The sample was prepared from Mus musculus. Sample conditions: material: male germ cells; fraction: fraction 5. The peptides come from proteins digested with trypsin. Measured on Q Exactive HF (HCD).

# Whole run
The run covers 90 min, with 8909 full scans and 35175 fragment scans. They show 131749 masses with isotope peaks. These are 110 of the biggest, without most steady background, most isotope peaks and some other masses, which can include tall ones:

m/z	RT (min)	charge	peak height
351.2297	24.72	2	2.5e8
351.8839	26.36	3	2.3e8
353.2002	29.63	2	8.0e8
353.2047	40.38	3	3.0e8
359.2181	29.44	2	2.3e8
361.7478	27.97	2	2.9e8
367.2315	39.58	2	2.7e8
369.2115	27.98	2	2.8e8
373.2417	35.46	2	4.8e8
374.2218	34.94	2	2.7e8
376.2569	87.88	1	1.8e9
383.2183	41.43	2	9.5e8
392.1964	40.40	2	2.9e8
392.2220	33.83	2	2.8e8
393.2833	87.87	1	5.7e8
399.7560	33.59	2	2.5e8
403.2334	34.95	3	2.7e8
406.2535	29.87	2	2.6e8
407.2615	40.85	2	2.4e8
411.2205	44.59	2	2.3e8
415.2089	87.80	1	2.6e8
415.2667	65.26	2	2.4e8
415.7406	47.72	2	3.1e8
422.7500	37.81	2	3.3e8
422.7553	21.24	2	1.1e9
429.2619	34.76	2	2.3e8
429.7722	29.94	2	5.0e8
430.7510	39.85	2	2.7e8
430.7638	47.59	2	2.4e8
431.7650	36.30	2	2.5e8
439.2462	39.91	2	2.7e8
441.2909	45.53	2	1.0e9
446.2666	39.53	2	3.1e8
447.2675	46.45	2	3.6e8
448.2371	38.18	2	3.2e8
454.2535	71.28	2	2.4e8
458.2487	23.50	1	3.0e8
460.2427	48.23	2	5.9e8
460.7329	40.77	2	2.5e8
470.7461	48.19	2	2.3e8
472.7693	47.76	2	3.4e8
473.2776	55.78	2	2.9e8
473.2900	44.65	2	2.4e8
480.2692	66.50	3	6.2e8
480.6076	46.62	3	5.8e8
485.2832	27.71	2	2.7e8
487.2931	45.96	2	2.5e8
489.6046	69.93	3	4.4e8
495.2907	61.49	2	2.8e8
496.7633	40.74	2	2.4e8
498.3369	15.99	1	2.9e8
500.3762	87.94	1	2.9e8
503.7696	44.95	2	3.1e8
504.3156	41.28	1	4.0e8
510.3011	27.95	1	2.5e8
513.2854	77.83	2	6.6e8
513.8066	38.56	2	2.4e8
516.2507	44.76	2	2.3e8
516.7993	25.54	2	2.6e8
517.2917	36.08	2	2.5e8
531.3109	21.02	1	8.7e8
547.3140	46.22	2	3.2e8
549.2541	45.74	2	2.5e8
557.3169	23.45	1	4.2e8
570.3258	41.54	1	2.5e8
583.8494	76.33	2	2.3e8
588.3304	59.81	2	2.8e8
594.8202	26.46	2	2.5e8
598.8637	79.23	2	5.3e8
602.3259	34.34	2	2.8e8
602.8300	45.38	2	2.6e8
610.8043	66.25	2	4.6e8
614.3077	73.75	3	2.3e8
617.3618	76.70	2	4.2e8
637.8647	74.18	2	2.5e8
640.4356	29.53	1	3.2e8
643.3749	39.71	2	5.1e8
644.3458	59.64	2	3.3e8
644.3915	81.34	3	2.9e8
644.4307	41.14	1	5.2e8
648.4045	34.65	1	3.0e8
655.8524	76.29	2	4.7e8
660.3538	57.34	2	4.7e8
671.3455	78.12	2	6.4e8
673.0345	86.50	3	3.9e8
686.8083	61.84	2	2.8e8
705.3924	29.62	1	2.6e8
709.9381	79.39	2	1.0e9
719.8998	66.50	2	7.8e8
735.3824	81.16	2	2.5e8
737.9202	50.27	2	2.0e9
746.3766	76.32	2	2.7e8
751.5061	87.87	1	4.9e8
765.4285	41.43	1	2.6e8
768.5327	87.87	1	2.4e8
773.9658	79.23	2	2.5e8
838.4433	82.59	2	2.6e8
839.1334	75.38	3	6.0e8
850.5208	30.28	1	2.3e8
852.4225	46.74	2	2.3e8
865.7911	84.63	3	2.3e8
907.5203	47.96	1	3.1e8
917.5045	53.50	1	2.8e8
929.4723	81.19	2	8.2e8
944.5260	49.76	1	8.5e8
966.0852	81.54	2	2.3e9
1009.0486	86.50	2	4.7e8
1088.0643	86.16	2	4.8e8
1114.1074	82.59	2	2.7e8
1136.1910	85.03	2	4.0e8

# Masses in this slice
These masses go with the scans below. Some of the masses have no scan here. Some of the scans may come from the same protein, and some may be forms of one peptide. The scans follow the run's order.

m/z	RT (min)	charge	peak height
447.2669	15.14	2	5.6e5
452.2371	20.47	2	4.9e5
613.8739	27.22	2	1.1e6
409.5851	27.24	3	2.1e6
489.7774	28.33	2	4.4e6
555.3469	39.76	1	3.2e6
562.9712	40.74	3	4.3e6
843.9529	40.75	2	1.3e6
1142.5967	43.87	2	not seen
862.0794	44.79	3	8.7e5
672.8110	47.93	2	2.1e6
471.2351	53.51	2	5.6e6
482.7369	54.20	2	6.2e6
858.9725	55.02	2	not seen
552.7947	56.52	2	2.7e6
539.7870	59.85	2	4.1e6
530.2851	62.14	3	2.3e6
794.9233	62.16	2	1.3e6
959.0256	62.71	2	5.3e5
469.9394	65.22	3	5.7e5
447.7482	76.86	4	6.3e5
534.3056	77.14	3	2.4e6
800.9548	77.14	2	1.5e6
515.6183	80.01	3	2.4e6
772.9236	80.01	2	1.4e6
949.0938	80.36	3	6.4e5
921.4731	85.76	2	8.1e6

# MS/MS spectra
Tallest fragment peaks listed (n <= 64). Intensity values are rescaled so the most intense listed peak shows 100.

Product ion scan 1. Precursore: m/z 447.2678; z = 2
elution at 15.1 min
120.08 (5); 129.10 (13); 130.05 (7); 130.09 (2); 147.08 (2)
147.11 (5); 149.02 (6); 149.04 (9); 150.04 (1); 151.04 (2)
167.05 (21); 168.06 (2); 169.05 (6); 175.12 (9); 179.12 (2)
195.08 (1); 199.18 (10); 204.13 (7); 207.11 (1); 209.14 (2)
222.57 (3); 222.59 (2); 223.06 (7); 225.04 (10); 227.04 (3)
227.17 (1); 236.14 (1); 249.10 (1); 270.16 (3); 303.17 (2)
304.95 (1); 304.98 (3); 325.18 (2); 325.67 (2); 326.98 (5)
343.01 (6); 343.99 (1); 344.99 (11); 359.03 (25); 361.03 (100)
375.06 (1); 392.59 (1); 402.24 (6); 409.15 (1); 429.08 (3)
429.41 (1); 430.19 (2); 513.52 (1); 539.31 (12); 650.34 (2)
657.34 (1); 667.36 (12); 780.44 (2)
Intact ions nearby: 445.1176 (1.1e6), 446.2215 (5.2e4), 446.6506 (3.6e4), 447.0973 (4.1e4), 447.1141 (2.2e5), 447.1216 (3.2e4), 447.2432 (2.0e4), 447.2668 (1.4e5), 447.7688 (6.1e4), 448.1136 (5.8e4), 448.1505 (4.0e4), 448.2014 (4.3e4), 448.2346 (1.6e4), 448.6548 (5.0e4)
Identified fragments: 175.12 = y1, 303.17 = y2, 402.24 = y3, 539.31 = y4, 270.16 = y4(2+), 667.36 = y5, 780.44 = y6, 227.17 = b2, 650.34 = y5-NH3, 325.67 = y5-NH3(2+), 199.18 = a2
Peptide call: ILQHVQR
Probability: 0.99
Protein: N-acylglucosamine 2-epimerase (Renbp, P82343)

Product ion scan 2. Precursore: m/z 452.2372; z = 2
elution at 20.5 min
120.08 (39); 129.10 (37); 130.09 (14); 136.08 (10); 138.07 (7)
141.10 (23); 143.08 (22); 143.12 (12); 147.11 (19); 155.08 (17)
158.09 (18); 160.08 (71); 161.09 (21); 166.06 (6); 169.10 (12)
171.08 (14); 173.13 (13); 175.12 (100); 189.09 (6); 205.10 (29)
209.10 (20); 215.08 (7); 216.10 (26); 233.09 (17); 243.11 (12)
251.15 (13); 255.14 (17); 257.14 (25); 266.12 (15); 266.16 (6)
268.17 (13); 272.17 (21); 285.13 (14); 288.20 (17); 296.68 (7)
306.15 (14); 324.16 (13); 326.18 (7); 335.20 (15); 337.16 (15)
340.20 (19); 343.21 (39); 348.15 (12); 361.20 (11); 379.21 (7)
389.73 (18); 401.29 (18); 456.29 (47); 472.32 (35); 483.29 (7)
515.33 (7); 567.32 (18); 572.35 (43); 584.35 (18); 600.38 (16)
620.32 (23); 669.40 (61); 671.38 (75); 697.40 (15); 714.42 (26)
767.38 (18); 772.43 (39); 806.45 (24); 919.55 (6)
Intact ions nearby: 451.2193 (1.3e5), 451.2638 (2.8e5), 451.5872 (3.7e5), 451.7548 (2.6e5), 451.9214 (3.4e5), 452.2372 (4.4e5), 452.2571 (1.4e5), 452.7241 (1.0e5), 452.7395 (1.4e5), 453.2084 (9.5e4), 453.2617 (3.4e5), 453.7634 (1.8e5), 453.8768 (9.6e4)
Identified fragments: 175.12 = y1, 272.17 = y2, 343.21 = y3, 456.29 = y4, 584.35 = y5, 671.38 = y6, 772.43 = y7, 233.09 = b2, 158.09 = y1-NH3, 255.14 = y2-NH3, 326.18 = y3-NH3, 567.32 = y5-NH3, 215.08 = b2-H2O, 205.10 = a2
Peptide call: MTSQIAPR
Probability: 0.99
Protein: Nuclear pore complex protein Nup85 (Nup85, Q8R480)

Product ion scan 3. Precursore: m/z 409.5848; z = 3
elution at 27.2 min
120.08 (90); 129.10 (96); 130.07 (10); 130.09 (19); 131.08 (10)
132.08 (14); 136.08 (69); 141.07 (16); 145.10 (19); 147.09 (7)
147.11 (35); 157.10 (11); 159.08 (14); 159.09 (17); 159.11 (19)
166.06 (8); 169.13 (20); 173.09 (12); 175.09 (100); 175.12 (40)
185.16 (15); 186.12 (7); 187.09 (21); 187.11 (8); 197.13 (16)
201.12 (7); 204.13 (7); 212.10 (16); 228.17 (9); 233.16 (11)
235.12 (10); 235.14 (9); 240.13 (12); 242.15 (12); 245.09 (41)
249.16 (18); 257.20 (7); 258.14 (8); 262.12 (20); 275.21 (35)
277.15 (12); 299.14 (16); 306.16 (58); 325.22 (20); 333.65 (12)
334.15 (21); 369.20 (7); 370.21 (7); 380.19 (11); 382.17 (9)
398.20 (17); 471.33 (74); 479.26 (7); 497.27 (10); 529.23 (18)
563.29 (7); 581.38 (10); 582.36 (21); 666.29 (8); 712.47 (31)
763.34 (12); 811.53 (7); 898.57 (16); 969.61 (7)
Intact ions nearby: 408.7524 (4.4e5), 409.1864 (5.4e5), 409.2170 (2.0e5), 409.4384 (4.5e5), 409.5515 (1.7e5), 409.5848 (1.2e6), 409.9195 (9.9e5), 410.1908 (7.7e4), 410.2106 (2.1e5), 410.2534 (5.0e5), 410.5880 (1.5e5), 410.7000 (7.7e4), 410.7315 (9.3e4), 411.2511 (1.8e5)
Identified fragments: 147.11 = y1, 275.21 = y2, 471.33 = y4, 712.47 = y6, 811.53 = y7, 898.57 = y8, 969.61 = y9, 157.10 = b2, 258.14 = b3, 130.09 = y1-NH3, 257.20 = y2-H2O, 582.36 = y5-NH3, 240.13 = b3-H2O, 398.20 = b5-H2O, 497.27 = b6-H2O, 129.10 = a2, 325.22 = int(PVK)
Peptide call: VGTASVLQPVKK
Probability: 0.99
Protein: Transcriptional regulator QRICH1 (Qrich1, Q3UA37)
Looks chimeric with: LYYVC[+57.0215]TAPHC[+57.0215]GHR, 4+, precursor 409.19. Ions: 175.12 = y1, 277.15 = b2, 369.20 = y3, 529.23 = y4, 666.29 = y5, 763.34 = y6

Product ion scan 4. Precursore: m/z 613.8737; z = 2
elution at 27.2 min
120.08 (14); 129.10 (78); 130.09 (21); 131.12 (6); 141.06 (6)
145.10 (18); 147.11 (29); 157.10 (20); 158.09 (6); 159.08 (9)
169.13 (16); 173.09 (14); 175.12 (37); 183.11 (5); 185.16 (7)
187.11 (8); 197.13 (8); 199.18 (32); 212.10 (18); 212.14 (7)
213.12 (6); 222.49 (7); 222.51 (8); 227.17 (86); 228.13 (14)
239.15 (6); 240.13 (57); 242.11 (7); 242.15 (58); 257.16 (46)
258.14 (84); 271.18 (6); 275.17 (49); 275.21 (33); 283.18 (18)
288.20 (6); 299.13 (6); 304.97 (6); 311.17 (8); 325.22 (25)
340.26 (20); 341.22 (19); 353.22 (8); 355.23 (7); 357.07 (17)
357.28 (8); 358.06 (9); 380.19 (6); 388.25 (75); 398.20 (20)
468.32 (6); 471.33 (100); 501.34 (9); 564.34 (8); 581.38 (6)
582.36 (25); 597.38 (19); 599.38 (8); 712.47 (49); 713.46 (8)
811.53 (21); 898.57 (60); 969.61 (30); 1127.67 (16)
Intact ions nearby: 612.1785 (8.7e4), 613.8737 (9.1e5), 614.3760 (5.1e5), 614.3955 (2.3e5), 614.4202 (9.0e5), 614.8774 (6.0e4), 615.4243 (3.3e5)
Same neutral mass as scan 3, in a different charge state and at about the same time. Shared peaks include scan 3's b3, y1, y2, y4, y6, y7, y8 and y9.
Identified fragments: 147.11 = y1, 275.21 = y2, 471.33 = y4, 599.38 = y5, 712.47 = y6, 811.53 = y7, 898.57 = y8, 969.61 = y9, 1127.67 = y11, 564.34 = y11(2+), 157.10 = b2, 258.14 = b3, 130.09 = y1-NH3, 582.36 = y5-NH3, 240.13 = b3-H2O, 311.17 = b4-H2O, 398.20 = b5-H2O, 129.10 = a2, 141.06 = int(GT-H2O), 145.10 = int(TA-CO), 159.08 = int(GT), 169.13 = int(PV-CO), 173.09 = int(TA), 187.11 = int(SV), 197.13 = int(PV), 242.15 = int(LQ), 325.22 = int(PVK), 341.22 = int(VLQ)
Peptide call: VGTASVLQPVKK
Probability: 0.99
Protein: Transcriptional regulator QRICH1 (Qrich1, Q3UA37)

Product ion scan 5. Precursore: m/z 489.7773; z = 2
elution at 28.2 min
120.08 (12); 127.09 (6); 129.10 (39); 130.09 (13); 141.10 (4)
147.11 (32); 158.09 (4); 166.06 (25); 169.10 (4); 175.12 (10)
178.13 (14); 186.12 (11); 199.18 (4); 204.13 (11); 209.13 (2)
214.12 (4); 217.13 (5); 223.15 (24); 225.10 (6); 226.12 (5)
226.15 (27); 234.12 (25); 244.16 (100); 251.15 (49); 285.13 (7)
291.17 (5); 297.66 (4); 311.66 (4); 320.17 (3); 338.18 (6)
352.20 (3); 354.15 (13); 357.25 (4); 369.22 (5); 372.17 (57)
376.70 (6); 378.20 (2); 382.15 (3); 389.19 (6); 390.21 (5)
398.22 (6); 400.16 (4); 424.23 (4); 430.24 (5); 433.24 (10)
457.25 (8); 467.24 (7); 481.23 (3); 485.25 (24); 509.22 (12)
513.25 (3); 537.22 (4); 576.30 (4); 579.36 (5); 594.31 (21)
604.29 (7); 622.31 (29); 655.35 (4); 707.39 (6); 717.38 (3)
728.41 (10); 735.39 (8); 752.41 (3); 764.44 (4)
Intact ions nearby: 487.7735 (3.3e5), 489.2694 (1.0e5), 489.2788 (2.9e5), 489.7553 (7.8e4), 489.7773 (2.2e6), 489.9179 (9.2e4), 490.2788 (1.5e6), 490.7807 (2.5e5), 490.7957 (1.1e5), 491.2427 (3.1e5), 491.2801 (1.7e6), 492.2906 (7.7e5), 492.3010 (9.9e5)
Identified fragments: 147.11 = y1, 244.16 = y2, 357.25 = y3, 728.41 = y6, 433.24 = y7(2+), 251.15 = b2, 338.18 = b3, 485.25 = b4, 622.31 = b5, 311.66 = b5(2+), 735.39 = b6, 129.10 = y1-H2O, 130.09 = y1-NH3, 226.15 = y2-H2O, 424.23 = y7-H2O(2+), 320.17 = b3-H2O, 467.24 = b4-H2O, 234.12 = b4-H2O(2+), 604.29 = b5-H2O, 717.38 = b6-H2O, 223.15 = a2, 457.25 = a4, 594.31 = a5, 707.39 = a6, 225.10 = int(HS), 285.13 = int(FH), 354.15 = int(HSF-H2O), 372.17 = int(HSF), 398.22 = int(FHI), 509.22 = int(HSFH), 120.08 = immonium F
Peptide call: LHSFHIPK
Probability: 0.99
Protein: Tyrosine-protein kinase BAZ1B (Baz1b, Q9Z277)

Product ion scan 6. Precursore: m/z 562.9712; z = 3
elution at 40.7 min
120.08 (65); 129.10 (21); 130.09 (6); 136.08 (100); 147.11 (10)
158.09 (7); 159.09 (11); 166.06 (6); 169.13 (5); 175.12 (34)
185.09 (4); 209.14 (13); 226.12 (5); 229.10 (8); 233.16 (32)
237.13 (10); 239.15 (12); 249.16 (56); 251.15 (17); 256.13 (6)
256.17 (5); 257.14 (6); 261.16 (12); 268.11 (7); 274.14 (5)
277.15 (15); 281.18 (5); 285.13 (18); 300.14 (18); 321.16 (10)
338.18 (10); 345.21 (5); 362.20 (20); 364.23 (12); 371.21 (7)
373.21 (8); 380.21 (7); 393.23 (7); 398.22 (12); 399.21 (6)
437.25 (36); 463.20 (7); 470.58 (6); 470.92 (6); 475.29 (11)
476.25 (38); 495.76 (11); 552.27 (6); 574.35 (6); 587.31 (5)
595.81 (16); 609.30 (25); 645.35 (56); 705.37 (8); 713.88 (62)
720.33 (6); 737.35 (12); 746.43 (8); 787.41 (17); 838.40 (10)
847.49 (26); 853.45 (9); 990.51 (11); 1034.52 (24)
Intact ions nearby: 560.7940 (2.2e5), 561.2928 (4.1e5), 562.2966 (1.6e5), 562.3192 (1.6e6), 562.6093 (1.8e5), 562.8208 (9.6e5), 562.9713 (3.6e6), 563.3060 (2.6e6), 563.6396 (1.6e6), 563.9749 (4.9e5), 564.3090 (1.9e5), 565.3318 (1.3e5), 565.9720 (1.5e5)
Identified fragments: 175.12 = y1, 338.18 = y2, 437.25 = y3, 552.27 = y4, 609.30 = y5, 737.35 = y6, 838.40 = y7, 1034.52 = y9, 595.81 = y10(2+), 645.35 = y11(2+), 713.88 = y12(2+), 476.25 = y12(3+), 787.41 = y13(2+), 261.16 = b2, 398.22 = b3, 158.09 = y1-NH3, 321.16 = y2-NH3, 720.33 = y6-NH3, 705.37 = y12-NH3(2+), 380.21 = b3-H2O, 233.16 = a2, 209.14 = int(HV-CO), 237.13 = int(HV), 256.17 = int(VR), 257.14 = int(FH-CO), 285.13 = int(FH), 393.23 = int(HVR), 120.08 = immonium F, 136.08 = immonium Y
Peptide call: LFHVRPVTQGDVYR
Probability: 0.99
Protein: Rho-associated protein kinase 1 (Rock1, P70335)
Looks chimeric with: YLTTAVITNK, 2+, precursor 562.32. Ions: 147.11 = y1, 277.15 = b2, 362.20 = y3, 475.29 = y4, 574.35 = y5, 746.43 = y7, 847.49 = y8

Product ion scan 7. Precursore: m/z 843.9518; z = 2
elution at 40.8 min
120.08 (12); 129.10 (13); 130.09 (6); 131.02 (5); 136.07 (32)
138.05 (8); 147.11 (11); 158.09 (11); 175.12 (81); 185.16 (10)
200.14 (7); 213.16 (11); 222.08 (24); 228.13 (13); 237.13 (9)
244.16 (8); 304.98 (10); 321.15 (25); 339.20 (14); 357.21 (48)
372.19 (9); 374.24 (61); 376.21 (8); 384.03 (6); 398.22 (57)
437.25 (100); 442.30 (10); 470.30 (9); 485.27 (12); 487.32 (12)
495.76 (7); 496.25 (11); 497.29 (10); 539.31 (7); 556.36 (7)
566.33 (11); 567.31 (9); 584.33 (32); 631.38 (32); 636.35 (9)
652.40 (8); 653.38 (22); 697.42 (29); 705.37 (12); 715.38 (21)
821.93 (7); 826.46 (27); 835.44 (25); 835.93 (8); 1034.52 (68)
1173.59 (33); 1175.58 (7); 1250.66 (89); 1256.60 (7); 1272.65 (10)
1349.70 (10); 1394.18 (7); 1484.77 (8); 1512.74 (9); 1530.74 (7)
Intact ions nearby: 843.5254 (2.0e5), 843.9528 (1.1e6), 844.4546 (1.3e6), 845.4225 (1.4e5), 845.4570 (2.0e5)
The same neutral mass as scan 6, at another charge and at about the same time. The peaks in common include scan 6's b3, y1, y3 and y9.
Identified fragments: 175.12 = y1, 437.25 = y3, 1034.52 = y9, 398.22 = b3, 497.29 = b4, 653.38 = b5, 1250.66 = b11, 1349.70 = b12, 158.09 = y1-NH3, 321.15 = y2-NH3, 1173.59 = y10-NH3, 1272.65 = y11-NH3, 705.37 = y12-NH3(2+), 636.35 = b5-NH3, 835.44 = prec-NH3(2+), 237.13 = int(HV), 120.08 = immonium F, 136.07 = immonium Y
Peptide call: LFHVRPVTQGDVYR
Probability: 0.90
Protein: Rho-associated protein kinase 1 (Rock1, P70335)

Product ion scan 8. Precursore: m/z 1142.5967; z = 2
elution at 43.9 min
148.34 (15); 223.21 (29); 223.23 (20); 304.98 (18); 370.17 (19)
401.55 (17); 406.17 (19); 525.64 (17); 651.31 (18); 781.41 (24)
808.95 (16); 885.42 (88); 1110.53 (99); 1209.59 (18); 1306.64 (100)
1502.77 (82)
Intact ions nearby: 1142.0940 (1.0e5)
Identified fragments: 651.31 = y6, 885.42 = y8, 1110.53 = y10, 1209.59 = y11, 1306.64 = y12, 1502.77 = y14, 781.41 = b8, 370.17 = int(QGPS)
Peptide call: ILQGPSANPVPVPQPHSSAQMK isolated at M+1
Probability: 0.90
Protein: RPA-related protein RADX (Radx, Q8C779)

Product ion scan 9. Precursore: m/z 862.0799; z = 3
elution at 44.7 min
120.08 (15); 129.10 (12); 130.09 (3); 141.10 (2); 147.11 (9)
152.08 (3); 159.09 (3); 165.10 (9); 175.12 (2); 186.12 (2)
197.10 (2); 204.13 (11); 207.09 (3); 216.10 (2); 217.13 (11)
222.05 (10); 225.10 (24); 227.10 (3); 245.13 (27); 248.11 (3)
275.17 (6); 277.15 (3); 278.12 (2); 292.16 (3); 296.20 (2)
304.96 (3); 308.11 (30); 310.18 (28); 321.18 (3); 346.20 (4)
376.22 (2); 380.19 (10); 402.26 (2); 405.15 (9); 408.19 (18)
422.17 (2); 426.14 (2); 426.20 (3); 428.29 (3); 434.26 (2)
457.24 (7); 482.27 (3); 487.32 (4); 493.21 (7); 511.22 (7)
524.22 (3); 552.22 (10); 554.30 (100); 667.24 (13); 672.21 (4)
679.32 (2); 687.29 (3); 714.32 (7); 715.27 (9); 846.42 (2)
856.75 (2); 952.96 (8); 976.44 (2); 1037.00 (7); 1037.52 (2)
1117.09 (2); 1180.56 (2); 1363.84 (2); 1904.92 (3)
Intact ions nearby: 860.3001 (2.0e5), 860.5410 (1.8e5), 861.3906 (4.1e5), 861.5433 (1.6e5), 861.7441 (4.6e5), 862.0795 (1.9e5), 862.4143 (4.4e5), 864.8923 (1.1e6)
Identified fragments: 147.11 = y1, 204.13 = y2, 275.17 = y3, 346.20 = y4, 846.42 = y9, 1904.92 = y18, 952.96 = y18(2+), 1037.00 = y20(2+), 225.10 = b2, 511.22 = b6, 679.32 = b8, 976.44 = b11, 129.10 = y1-H2O, 130.09 = y1-NH3, 186.12 = y2-H2O, 457.24 = y5-NH3, 207.09 = b2-H2O, 278.12 = b3-H2O, 422.17 = b5-H2O, 493.21 = b6-H2O, 197.10 = a2, 216.10 = int(SAG), 120.08 = immonium F, 159.09 = immonium W
Peptide call: HSAGSAPAPEAFWNASRPSTSQAAGK isolated at M+1
Probability: 0.90
Protein: RPA-related protein RADX (Radx, Q8C779)

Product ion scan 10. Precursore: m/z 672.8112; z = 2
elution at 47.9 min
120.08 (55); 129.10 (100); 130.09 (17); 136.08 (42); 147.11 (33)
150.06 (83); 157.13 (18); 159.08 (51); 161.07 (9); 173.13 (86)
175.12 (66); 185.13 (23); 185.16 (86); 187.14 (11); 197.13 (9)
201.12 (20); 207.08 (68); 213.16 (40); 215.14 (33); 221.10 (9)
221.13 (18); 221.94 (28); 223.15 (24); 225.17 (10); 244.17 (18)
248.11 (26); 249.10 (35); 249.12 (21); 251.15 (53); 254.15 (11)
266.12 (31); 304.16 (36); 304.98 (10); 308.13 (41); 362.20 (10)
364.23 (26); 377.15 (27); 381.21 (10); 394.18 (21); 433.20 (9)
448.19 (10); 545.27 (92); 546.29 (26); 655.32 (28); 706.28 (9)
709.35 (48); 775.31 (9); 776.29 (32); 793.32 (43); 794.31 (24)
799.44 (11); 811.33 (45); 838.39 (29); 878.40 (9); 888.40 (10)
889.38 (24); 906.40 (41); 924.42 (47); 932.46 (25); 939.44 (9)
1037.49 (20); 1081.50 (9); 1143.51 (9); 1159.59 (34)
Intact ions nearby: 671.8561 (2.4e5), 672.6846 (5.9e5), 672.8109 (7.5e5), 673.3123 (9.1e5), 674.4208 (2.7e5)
Identified fragments: 150.06 = y1, 207.08 = y2, 308.13 = y3, 266.12 = b2, 394.18 = b3, 811.33 = b8, 924.42 = b9, 1037.49 = b10, 248.11 = b2-H2O, 249.10 = b2-NH3, 377.15 = b3-NH3, 448.19 = b4-NH3, 706.28 = b7-H2O, 793.32 = b8-H2O, 794.31 = b8-NH3, 906.40 = b9-H2O
Peptide call: QHQAGSDSLLTGM
Probability: 0.99
Protein: CCR4-NOT transcription complex subunit 7 (Cnot7, Q60809) (or a close relative)

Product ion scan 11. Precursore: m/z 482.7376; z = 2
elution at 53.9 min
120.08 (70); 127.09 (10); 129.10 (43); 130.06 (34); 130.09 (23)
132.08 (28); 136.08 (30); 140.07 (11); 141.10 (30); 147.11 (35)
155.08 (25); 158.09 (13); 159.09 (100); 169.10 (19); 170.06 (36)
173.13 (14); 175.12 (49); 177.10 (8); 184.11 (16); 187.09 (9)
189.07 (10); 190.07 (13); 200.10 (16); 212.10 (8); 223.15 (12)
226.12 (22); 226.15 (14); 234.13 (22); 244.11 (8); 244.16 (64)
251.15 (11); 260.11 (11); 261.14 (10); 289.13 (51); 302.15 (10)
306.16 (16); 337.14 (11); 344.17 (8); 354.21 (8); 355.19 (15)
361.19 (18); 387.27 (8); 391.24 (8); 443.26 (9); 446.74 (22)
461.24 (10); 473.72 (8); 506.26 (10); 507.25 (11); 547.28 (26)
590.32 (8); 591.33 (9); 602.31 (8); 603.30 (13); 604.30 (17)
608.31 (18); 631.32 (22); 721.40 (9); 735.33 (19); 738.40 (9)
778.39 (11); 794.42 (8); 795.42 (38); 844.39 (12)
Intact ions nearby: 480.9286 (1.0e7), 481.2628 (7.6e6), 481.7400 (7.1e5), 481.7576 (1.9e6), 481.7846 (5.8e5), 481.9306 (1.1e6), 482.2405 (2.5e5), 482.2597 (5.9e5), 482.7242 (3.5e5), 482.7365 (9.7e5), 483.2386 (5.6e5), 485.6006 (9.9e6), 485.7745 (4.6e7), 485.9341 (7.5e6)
Identified fragments: 147.11 = y1, 244.16 = y2, 443.26 = y4, 631.32 = y6, 778.39 = y7, 129.10 = y1-H2O, 130.09 = y1-NH3, 226.15 = y2-H2O, 354.21 = y3-H2O, 355.19 = y3-NH3, 306.16 = a2, 260.11 = int(GMA), 120.08 = immonium F, 159.09 = immonium W
Peptide call: WFGMAQPK
Probability: 0.90
Protein: SURP and G-patch domain-containing protein 1 (Sugp1, Q8CH02)

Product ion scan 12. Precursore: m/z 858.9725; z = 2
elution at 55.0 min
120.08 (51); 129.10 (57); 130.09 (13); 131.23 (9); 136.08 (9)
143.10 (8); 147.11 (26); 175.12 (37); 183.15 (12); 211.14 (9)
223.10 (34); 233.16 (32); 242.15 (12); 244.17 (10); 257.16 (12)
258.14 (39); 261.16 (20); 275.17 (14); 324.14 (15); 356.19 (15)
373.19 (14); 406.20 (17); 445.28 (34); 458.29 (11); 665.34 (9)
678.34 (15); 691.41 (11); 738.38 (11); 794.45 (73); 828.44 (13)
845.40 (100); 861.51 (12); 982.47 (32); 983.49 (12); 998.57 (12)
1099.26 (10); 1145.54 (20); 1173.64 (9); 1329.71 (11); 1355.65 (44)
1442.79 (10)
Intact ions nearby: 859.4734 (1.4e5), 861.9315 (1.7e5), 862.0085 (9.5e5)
Identified fragments: 147.11 = y1, 275.17 = y2, 445.28 = y4, 691.41 = y6, 861.51 = y8, 998.57 = y9, 738.38 = y13(2+), 1329.71 = b12, 665.34 = b12(2+), 1442.79 = b13, 129.10 = y1-H2O, 130.09 = y1-NH3, 257.16 = y2-H2O, 258.14 = y2-NH3, 120.08 = immonium F
Peptide call: KLFNESHGIFVGLQK
Probability: 0.99
Protein: Nuclear pore complex protein Nup85 (Nup85, Q8R480)
Looks chimeric with: FLTPIYHPNIDSSGR, 2+, precursor 858.93. Ions: 175.12 = y1, 261.16 = b2, 406.20 = y4, 845.40 = y8, 982.47 = y9, 1355.65 = y12

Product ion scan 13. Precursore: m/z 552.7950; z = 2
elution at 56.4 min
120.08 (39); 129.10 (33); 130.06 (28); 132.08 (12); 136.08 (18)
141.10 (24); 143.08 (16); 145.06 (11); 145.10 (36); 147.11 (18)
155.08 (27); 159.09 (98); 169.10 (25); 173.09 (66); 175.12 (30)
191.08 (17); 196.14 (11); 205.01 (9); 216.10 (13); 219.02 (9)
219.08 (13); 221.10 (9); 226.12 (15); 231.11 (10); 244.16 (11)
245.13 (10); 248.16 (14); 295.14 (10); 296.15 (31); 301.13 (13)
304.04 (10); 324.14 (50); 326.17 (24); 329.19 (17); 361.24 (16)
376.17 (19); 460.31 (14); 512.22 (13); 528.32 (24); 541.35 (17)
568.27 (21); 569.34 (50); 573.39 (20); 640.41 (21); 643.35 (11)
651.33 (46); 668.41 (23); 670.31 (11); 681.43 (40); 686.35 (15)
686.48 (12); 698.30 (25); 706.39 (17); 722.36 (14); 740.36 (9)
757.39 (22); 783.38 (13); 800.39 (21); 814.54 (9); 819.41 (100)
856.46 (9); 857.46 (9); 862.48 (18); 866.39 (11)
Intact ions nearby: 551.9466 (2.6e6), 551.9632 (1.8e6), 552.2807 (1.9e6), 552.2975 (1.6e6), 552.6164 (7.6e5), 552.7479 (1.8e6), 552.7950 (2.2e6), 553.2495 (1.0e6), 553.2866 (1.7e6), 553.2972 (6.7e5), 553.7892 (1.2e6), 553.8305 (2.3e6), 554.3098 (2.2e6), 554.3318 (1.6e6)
Identified fragments: 175.12 = y1, 651.33 = y5, 326.17 = y5(2+), 722.36 = y6, 819.41 = y7, 173.09 = b2, 155.08 = b2-H2O, 145.10 = a2, 376.17 = int(PMF), 120.08 = immonium F
Peptide call: TALPAPMFTR
Probability: 0.99
Protein: Oxysterol-binding protein-related protein 2 (Osbpl2, Q8BX94)

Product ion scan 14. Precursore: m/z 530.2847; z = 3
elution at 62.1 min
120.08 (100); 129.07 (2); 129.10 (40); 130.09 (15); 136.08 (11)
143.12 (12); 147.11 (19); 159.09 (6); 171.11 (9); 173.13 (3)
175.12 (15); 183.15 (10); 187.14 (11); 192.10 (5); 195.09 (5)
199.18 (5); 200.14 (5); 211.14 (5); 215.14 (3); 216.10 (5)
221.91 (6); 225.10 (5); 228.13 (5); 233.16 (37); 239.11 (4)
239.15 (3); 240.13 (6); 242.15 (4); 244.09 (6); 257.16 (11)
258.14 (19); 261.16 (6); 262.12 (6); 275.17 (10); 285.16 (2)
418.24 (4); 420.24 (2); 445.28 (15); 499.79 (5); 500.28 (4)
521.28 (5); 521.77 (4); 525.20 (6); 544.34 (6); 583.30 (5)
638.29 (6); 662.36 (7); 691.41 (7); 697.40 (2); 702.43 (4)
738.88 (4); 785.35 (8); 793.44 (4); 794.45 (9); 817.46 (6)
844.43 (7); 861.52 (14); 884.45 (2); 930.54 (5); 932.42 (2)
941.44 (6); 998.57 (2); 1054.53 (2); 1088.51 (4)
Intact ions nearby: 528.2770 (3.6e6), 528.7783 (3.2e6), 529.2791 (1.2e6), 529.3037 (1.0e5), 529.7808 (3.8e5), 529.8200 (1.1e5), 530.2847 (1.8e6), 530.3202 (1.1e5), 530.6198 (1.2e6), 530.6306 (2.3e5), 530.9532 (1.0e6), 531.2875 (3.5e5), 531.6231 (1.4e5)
Against scan 12, the neutral mass is about 128.10 Da lighter. The peaks in common include that scan's y1, y2, y4, y6, y8 and y9.
Identified fragments: 147.11 = y1, 275.17 = y2, 445.28 = y4, 544.34 = y5, 691.41 = y6, 861.52 = y8, 998.57 = y9, 499.79 = y9(2+), 261.16 = b2, 785.35 = b7, 129.10 = y1-H2O, 130.09 = y1-NH3, 257.16 = y2-H2O, 258.14 = y2-NH3, 233.16 = a2, 143.12 = int(GI-CO), 171.11 = int(GI), 195.09 = int(HG), 216.10 = int(NE-CO), 225.10 = int(SH), 242.15 = int(LQ), 244.09 = int(NE), 262.12 = int(FN), 120.08 = immonium F
Peptide call: LFNESHGIFVGLQK
Probability: 0.99
Protein: Nuclear pore complex protein Nup85 (Nup85, Q8R480)

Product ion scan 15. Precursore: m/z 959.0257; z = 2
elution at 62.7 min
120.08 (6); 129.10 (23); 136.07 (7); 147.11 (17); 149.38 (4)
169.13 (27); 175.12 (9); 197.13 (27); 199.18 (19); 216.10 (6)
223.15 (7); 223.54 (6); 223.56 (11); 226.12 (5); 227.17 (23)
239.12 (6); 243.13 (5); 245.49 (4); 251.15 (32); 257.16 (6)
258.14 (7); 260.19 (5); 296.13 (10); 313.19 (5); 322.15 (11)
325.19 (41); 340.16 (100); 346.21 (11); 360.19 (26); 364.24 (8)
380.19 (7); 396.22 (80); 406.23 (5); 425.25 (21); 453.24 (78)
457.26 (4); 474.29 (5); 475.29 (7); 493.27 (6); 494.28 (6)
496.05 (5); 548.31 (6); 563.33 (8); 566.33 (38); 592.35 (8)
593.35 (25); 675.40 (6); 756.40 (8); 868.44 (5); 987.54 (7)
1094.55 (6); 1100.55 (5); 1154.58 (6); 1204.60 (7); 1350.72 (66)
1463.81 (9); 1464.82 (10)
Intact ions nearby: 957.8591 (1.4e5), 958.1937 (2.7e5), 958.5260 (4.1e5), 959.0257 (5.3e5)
Identified fragments: 147.11 = y1, 260.19 = y2, 475.29 = y4, 675.40 = y6, 1350.72 = y12, 1463.81 = y13, 340.16 = b3, 453.24 = b4, 566.33 = b5, 129.10 = y1-H2O, 322.15 = b3-H2O, 548.31 = b5-H2O, 425.25 = a4, 325.19 = int(PVQ), 364.24 = int(HLL), 136.07 = immonium Y, 1464.82 = y13 isotope
Peptide call: TTHLLPVQSTYSLTNIK isolated at M+1
Probability: 0.90
Protein: NK-tumor recognition protein (Nktr, P30415)

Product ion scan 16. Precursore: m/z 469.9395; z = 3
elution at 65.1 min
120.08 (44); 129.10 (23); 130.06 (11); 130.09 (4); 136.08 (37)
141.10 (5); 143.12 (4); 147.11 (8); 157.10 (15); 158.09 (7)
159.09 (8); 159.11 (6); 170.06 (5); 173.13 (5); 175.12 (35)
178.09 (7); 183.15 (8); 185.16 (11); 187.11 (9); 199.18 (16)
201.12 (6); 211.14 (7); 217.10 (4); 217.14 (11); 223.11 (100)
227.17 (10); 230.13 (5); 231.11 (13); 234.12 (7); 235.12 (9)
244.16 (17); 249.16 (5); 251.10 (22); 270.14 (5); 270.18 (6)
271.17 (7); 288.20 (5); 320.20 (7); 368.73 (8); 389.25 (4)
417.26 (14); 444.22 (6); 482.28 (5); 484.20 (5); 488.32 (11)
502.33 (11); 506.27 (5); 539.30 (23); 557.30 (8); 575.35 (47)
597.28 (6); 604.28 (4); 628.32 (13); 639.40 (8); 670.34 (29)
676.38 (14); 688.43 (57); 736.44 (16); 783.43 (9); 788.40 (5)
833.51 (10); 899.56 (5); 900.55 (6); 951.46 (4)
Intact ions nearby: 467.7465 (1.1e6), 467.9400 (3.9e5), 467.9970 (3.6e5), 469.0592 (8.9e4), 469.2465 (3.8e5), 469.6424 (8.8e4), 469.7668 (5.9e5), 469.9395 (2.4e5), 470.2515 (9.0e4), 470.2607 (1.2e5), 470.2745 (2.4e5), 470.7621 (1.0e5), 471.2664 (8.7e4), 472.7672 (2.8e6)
Identified fragments: 175.12 = y1, 389.25 = y3, 502.33 = y4, 639.40 = y5, 320.20 = y5(2+), 736.44 = y6, 368.73 = y6(2+), 833.51 = y7, 417.26 = y7(2+), 158.09 = y1-NH3, 444.22 = b4-H2O, 120.08 = immonium F
Peptide call: QFSVLPPHILTR
Probability: 0.98
Protein: Activating signal cointegrator 1 complex subunit 3 (Ascc3, E9PZJ8)

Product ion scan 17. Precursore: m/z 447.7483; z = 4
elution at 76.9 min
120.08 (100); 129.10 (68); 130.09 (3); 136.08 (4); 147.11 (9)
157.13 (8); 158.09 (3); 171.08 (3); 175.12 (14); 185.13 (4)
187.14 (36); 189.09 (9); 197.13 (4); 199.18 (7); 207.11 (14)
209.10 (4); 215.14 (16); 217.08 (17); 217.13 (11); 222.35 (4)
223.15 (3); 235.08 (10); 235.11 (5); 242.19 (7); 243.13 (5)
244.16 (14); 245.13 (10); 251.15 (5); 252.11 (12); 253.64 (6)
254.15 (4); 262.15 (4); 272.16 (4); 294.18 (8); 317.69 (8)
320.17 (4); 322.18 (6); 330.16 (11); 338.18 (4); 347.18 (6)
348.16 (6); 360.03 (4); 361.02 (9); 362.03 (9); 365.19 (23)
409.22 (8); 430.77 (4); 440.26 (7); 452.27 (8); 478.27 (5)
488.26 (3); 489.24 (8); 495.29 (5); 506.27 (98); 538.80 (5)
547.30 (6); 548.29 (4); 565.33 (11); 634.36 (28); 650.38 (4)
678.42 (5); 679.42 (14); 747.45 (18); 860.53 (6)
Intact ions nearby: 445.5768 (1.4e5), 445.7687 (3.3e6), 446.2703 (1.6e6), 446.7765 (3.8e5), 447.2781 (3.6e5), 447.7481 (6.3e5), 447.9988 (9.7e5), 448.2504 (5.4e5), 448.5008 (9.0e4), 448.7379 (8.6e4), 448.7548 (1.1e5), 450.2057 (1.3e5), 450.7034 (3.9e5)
Identified fragments: 175.12 = y1, 262.15 = y2, 409.22 = y3, 506.27 = y4, 253.64 = y4(2+), 634.36 = y5, 317.69 = y5(2+), 747.45 = y6, 860.53 = y7, 430.77 = y7(2+), 495.29 = y8(2+), 538.80 = y9(2+), 365.19 = b3, 478.27 = b4, 158.09 = y1-NH3, 245.13 = y2-NH3, 488.26 = y4-H2O, 489.24 = y4-NH3, 347.18 = b3-H2O, 348.16 = b3-NH3, 547.30 = b5-H2O, 189.09 = int(SE-CO), 207.11 = int(SF-CO), 215.14 = int(EL-CO), 217.08 = int(SE), 223.15 = int(HL-CO), 235.11 = int(SF), 242.19 = int(LK), 243.13 = int(EL), 251.15 = int(HL), 252.11 = int(NH), 320.17 = int(HLS-H2O), 330.16 = int(SEL), 338.18 = int(HLS), 120.08 = immonium F
Peptide call: LNHLSFSELLKPFSR
Probability: 0.99
Protein: Trafficking protein particle complex 8 (Trappc8, A0A286YCX6)

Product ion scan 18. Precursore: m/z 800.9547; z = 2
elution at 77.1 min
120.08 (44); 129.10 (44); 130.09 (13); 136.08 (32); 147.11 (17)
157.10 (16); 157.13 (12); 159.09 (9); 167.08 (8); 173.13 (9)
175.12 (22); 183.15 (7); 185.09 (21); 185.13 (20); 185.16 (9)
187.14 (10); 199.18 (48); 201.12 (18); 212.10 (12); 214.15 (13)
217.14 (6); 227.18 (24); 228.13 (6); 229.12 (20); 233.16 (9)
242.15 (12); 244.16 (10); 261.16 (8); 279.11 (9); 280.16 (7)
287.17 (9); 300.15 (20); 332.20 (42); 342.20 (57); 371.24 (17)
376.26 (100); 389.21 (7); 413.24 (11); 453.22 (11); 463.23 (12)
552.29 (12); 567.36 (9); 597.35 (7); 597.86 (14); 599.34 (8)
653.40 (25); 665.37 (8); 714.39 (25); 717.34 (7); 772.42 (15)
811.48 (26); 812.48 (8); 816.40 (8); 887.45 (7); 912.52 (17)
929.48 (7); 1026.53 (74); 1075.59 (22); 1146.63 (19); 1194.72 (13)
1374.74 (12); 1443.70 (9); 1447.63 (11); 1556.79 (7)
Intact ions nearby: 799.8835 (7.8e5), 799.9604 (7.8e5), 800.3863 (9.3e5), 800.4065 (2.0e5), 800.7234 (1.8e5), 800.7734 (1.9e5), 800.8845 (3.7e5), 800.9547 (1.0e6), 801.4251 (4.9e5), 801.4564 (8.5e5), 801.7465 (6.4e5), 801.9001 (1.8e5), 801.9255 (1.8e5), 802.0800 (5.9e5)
Identified fragments: 147.11 = y1, 567.36 = y5, 811.48 = y7, 912.52 = y8, 1075.59 = y9, 1146.63 = y10, 1374.74 = y12, 227.18 = b2, 342.20 = b3, 129.10 = y1-H2O, 130.09 = y1-NH3, 772.42 = b7-H2O, 199.18 = a2, 300.15 = int(DLA), 413.24 = int(IDLA), 453.22 = int(PFHA), 552.29 = int(PFHAV), 665.37 = int(PFHAVL), 120.08 = immonium F, 136.08 = immonium Y
Peptide call: LIDLAYTPFHAVLK
Probability: 0.99
Protein: Integrator complex subunit 14 (Ints14, Q8R3P6)
Looks chimeric with: AIFMIPTNPPPTFR, 2+, precursor 801.43. Ions: 175.12 = y1, 185.13 = b2, 332.20 = b3, 714.39 = y6, 929.48 = y8, 1026.53 = y9

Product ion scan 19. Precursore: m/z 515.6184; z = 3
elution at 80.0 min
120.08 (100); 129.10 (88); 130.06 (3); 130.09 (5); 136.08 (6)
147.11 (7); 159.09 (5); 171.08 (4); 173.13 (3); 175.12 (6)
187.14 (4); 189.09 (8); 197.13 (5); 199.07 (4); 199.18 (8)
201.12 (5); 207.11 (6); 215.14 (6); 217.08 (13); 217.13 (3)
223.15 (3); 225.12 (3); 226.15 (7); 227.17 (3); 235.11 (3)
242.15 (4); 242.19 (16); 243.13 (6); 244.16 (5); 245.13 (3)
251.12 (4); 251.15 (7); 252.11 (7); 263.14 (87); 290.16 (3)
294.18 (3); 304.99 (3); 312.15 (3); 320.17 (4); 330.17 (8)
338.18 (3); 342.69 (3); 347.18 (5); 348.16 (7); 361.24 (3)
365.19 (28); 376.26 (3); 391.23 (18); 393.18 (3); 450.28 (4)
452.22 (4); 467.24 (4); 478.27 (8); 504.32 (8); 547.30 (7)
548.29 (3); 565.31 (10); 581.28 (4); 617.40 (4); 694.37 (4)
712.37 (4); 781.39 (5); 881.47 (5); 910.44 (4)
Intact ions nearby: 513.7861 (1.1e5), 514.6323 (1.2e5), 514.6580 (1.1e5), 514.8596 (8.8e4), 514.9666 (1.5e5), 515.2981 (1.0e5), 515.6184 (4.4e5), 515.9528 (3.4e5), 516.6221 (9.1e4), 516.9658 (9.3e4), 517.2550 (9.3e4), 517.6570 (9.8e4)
Against scan 17, this peptide measures about 243.13 Da lighter. The peaks in common include that scan's b3 and b4. Shifted by that mass: scan 17's y4 to 263.14 (y2 here), y5 to 391.23 (y3 here), y6 to 504.32 (y4 here), y7 to 617.40 (y5 here).
Identified fragments: 263.14 = y2, 391.23 = y3, 504.32 = y4, 617.40 = y5, 365.19 = b3, 478.27 = b4, 565.31 = b5, 712.37 = b6, 245.13 = y2-H2O, 347.18 = b3-H2O, 348.16 = b3-NH3, 547.30 = b5-H2O, 694.37 = b6-H2O, 781.39 = b7-H2O, 910.44 = b8-H2O, 450.28 = a4, 173.13 = int(LS-CO), 189.09 = int(SE-CO), 199.07 = int(SE-H2O), 199.18 = int(LL-CO), 201.12 = int(LS), 207.11 = int(SF-CO), 215.14 = int(EL-CO), 217.08 = int(SE), 223.15 = int(HL-CO), 225.12 = int(EL-H2O), 226.15 = int(KP), 227.17 = int(LL), 235.11 = int(SF), 242.19 = int(LK), 243.13 = int(EL), 251.15 = int(HL), 252.11 = int(NH), 312.15 = int(SEL-H2O), 320.17 = int(HLS-H2O), 330.17 = int(SEL), 338.18 = int(HLS), 452.22 = int(NHLS), 120.08 = immonium F
Peptide call: LNHLSFSELLKPF
Probability: 0.99
Protein: Trafficking protein particle complex 8 (Trappc8, A0A286YCX6)

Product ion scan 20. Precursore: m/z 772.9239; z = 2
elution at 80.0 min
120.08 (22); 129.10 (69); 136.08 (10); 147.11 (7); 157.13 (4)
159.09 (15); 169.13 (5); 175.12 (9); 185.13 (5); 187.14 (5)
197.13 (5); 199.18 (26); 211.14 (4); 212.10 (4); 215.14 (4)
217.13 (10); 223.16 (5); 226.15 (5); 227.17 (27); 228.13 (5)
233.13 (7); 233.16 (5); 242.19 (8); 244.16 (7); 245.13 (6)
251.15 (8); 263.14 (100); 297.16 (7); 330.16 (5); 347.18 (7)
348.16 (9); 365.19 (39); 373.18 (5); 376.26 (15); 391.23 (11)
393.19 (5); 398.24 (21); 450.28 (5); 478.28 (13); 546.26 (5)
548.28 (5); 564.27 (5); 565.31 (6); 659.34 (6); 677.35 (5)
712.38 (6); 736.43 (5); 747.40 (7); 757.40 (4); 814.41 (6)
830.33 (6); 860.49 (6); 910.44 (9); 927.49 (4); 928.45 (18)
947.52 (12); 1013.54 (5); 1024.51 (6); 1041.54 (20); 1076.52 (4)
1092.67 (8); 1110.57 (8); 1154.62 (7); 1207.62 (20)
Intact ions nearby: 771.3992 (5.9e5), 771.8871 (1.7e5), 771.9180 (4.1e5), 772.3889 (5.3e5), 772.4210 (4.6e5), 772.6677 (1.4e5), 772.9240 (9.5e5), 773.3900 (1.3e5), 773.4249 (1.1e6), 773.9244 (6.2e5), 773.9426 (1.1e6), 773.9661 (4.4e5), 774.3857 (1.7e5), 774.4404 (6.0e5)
The same neutral mass as scan 19, in a different charge state and at about the same time. Recurring here: that scan's b3, b4, b5, b6, y2 and y3.
Identified fragments: 263.14 = y2, 391.23 = y3, 228.13 = b2, 365.19 = b3, 478.28 = b4, 565.31 = b5, 712.38 = b6, 928.45 = b8, 1041.54 = b9, 1154.62 = b10, 245.13 = y2-H2O, 347.18 = b3-H2O, 910.44 = b8-H2O, 1024.51 = b9-NH3, 450.28 = a4, 1013.54 = a9, 330.16 = int(SEL), 120.08 = immonium F
Peptide call: LNHLSFSELLKPF
Probability: 0.99
Protein: Trafficking protein particle complex 8 (Trappc8, A0A286YCX6)

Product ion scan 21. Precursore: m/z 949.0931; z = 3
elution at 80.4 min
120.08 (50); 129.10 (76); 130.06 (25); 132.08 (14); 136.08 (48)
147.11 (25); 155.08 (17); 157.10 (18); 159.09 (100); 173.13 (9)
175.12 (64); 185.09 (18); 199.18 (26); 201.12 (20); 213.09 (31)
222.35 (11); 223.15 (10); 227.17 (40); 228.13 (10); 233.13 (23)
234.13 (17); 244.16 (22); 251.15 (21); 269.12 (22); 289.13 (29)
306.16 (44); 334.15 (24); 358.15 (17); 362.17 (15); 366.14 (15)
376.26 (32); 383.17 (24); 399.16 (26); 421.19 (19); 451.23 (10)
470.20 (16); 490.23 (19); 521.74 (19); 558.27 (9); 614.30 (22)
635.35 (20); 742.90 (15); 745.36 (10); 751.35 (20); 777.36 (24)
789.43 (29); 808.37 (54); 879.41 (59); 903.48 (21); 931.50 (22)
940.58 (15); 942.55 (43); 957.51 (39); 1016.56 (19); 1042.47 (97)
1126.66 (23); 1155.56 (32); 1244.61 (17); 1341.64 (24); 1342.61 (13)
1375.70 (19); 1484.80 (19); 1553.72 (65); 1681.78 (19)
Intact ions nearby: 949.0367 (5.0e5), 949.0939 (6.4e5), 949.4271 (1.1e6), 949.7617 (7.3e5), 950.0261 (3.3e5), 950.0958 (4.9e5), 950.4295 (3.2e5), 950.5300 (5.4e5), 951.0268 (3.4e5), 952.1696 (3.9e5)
Identified fragments: 175.12 = y1, 451.23 = y3, 614.30 = y4, 751.35 = y5, 808.37 = y6, 879.41 = y7, 1042.47 = y8, 521.74 = y8(2+), 1155.56 = y9, 1341.64 = y10, 1553.72 = y12, 777.36 = y12(2+), 1681.78 = y14, 334.15 = b2, 421.19 = b3, 306.16 = a2, 155.08 = int(PG), 157.10 = int(SP-CO), 185.09 = int(SP), 213.09 = int(PD), 269.12 = int(PGN), 358.15 = int(GHY), 362.17 = int(PYT), 383.17 = int(PGNN), 399.16 = int(PDW), 490.23 = int(PYTGA), 120.08 = immonium F, 136.08 = immonium Y, 159.09 = immonium W
Peptide call: WFSPGNNPYTGAPDWLYAGHYFER
Probability: 0.99
Protein: Oxysterol-binding protein-related protein 2 (Osbpl2, Q8BX94)

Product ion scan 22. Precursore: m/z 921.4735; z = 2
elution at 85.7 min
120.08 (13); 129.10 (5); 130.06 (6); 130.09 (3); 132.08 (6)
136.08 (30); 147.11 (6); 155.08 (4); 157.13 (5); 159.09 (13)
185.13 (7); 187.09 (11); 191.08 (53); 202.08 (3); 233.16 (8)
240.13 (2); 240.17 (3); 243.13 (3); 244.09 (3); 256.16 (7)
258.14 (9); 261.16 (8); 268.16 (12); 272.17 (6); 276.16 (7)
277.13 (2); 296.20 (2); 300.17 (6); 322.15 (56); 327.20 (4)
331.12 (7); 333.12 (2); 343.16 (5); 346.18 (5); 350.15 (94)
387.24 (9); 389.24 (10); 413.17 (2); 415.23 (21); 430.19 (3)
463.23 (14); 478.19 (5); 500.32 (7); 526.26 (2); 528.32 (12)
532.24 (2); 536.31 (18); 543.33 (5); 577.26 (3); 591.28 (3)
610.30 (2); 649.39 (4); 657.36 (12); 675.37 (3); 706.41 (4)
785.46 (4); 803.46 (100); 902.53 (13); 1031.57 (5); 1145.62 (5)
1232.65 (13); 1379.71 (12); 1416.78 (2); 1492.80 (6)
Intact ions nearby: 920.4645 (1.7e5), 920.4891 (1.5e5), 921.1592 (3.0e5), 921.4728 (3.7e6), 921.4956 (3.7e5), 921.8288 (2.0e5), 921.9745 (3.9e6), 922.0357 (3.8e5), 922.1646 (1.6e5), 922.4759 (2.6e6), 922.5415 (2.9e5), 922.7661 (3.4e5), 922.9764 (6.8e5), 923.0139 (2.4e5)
Identified fragments: 147.11 = y1, 276.16 = y2, 389.24 = y3, 536.31 = y4, 649.39 = y5, 706.41 = y6, 803.46 = y7, 902.53 = y8, 1031.57 = y9, 1145.62 = y10, 1232.65 = y11, 1379.71 = y12, 1492.80 = y13, 350.15 = b2, 463.23 = b3, 610.30 = b4, 129.10 = y1-H2O, 130.09 = y1-NH3, 258.14 = y2-H2O, 785.46 = y7-H2O, 322.15 = a2, 155.08 = int(PG), 202.08 = int(SN), 233.16 = int(LF-CO), 243.13 = int(IE), 244.09 = int(NE), 261.16 = int(LF), 268.16 = int(PGL), 272.17 = int(WL-CO), 300.17 = int(WL), 331.12 = int(SNE), 343.16 = int(NEV), 415.23 = int(PGLF), 430.19 = int(SNEV), 478.19 = int(FSNE), 528.32 = int(PGLFI), 657.36 = int(PGLFIE), 120.08 = immonium F, 136.08 = immonium Y, 159.09 = immonium W
Peptide call: YWLFSNEVPGLFIEK
Probability: 0.99
Protein: Tyrosine-protein kinase BAZ1B (Baz1b, Q9Z277)

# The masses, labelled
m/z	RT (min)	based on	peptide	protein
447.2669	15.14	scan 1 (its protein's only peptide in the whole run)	ILQHVQR	Renbp (rests on one peptide)
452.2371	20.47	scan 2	MTSQIAPR	Nup85
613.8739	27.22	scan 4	VGTASVLQPVKK	Qrich1
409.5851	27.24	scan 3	VGTASVLQPVKK	Qrich1
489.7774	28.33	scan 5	LHSFHIPK	Baz1b
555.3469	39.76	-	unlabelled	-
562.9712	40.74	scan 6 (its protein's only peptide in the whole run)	LFHVRPVTQGDVYR	Rock1 (rests on one peptide)
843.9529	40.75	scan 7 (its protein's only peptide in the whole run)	LFHVRPVTQGDVYR	Rock1 (rests on one peptide)
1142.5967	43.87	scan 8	ILQGPSANPVPVPQPHSSAQMK isolated at M+1	Radx
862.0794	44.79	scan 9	HSAGSAPAPEAFWNASRPSTSQAAGK isolated at M+1	Radx
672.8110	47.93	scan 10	QHQAGSDSLLTGM	Cnot7 (or a close relative)
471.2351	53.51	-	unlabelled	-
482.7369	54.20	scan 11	WFGMAQPK	Sugp1
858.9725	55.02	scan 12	KLFNESHGIFVGLQK	Nup85
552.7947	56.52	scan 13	TALPAPMFTR	Osbpl2
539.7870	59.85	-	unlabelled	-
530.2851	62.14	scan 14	LFNESHGIFVGLQK	Nup85
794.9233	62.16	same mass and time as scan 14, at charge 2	LFNESHGIFVGLQK	Nup85
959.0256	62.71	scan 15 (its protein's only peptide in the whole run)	TTHLLPVQSTYSLTNIK isolated at M+1	Nktr (rests on one peptide)
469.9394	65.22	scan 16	QFSVLPPHILTR	Ascc3
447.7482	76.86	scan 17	LNHLSFSELLKPFSR	Trappc8
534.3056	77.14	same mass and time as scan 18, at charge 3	LIDLAYTPFHAVLK	Ints14
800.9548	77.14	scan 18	LIDLAYTPFHAVLK	Ints14
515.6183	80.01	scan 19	LNHLSFSELLKPF	Trappc8
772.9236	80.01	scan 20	LNHLSFSELLKPF	Trappc8
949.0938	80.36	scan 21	WFSPGNNPYTGAPDWLYAGHYFER	Osbpl2
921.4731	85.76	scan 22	YWLFSNEVPGLFIEK	Baz1b

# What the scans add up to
- Scans 2, 12 and 14: 3 peptides of Nuclear pore complex protein Nup85 (Nup85, Q8R480). These scans cover residues 70-84 and 564-571 of its 656 residues.
- Scans 5 and 22: 2 peptides of Tyrosine-protein kinase BAZ1B (Baz1b, Q9Z277). These scans cover residues 380-387 and 913-927 of its 1479 residues.
- Scans 8 and 9: 2 peptides of RPA-related protein RADX (Radx, Q8C779). These scans cover residues 566-591 and 629-650 of its 850 residues.
- Scans 13 and 21: 2 peptides of Oxysterol-binding protein-related protein 2 (Osbpl2, Q8BX94). These scans cover residues 62-71 and 452-475 of its 484 residues.
- Scans 17, 19 and 20: 2 peptides of Trafficking protein particle complex 8 (Trappc8, A0A286YCX6). These scans cover residues 34-48 of its 1437 residues.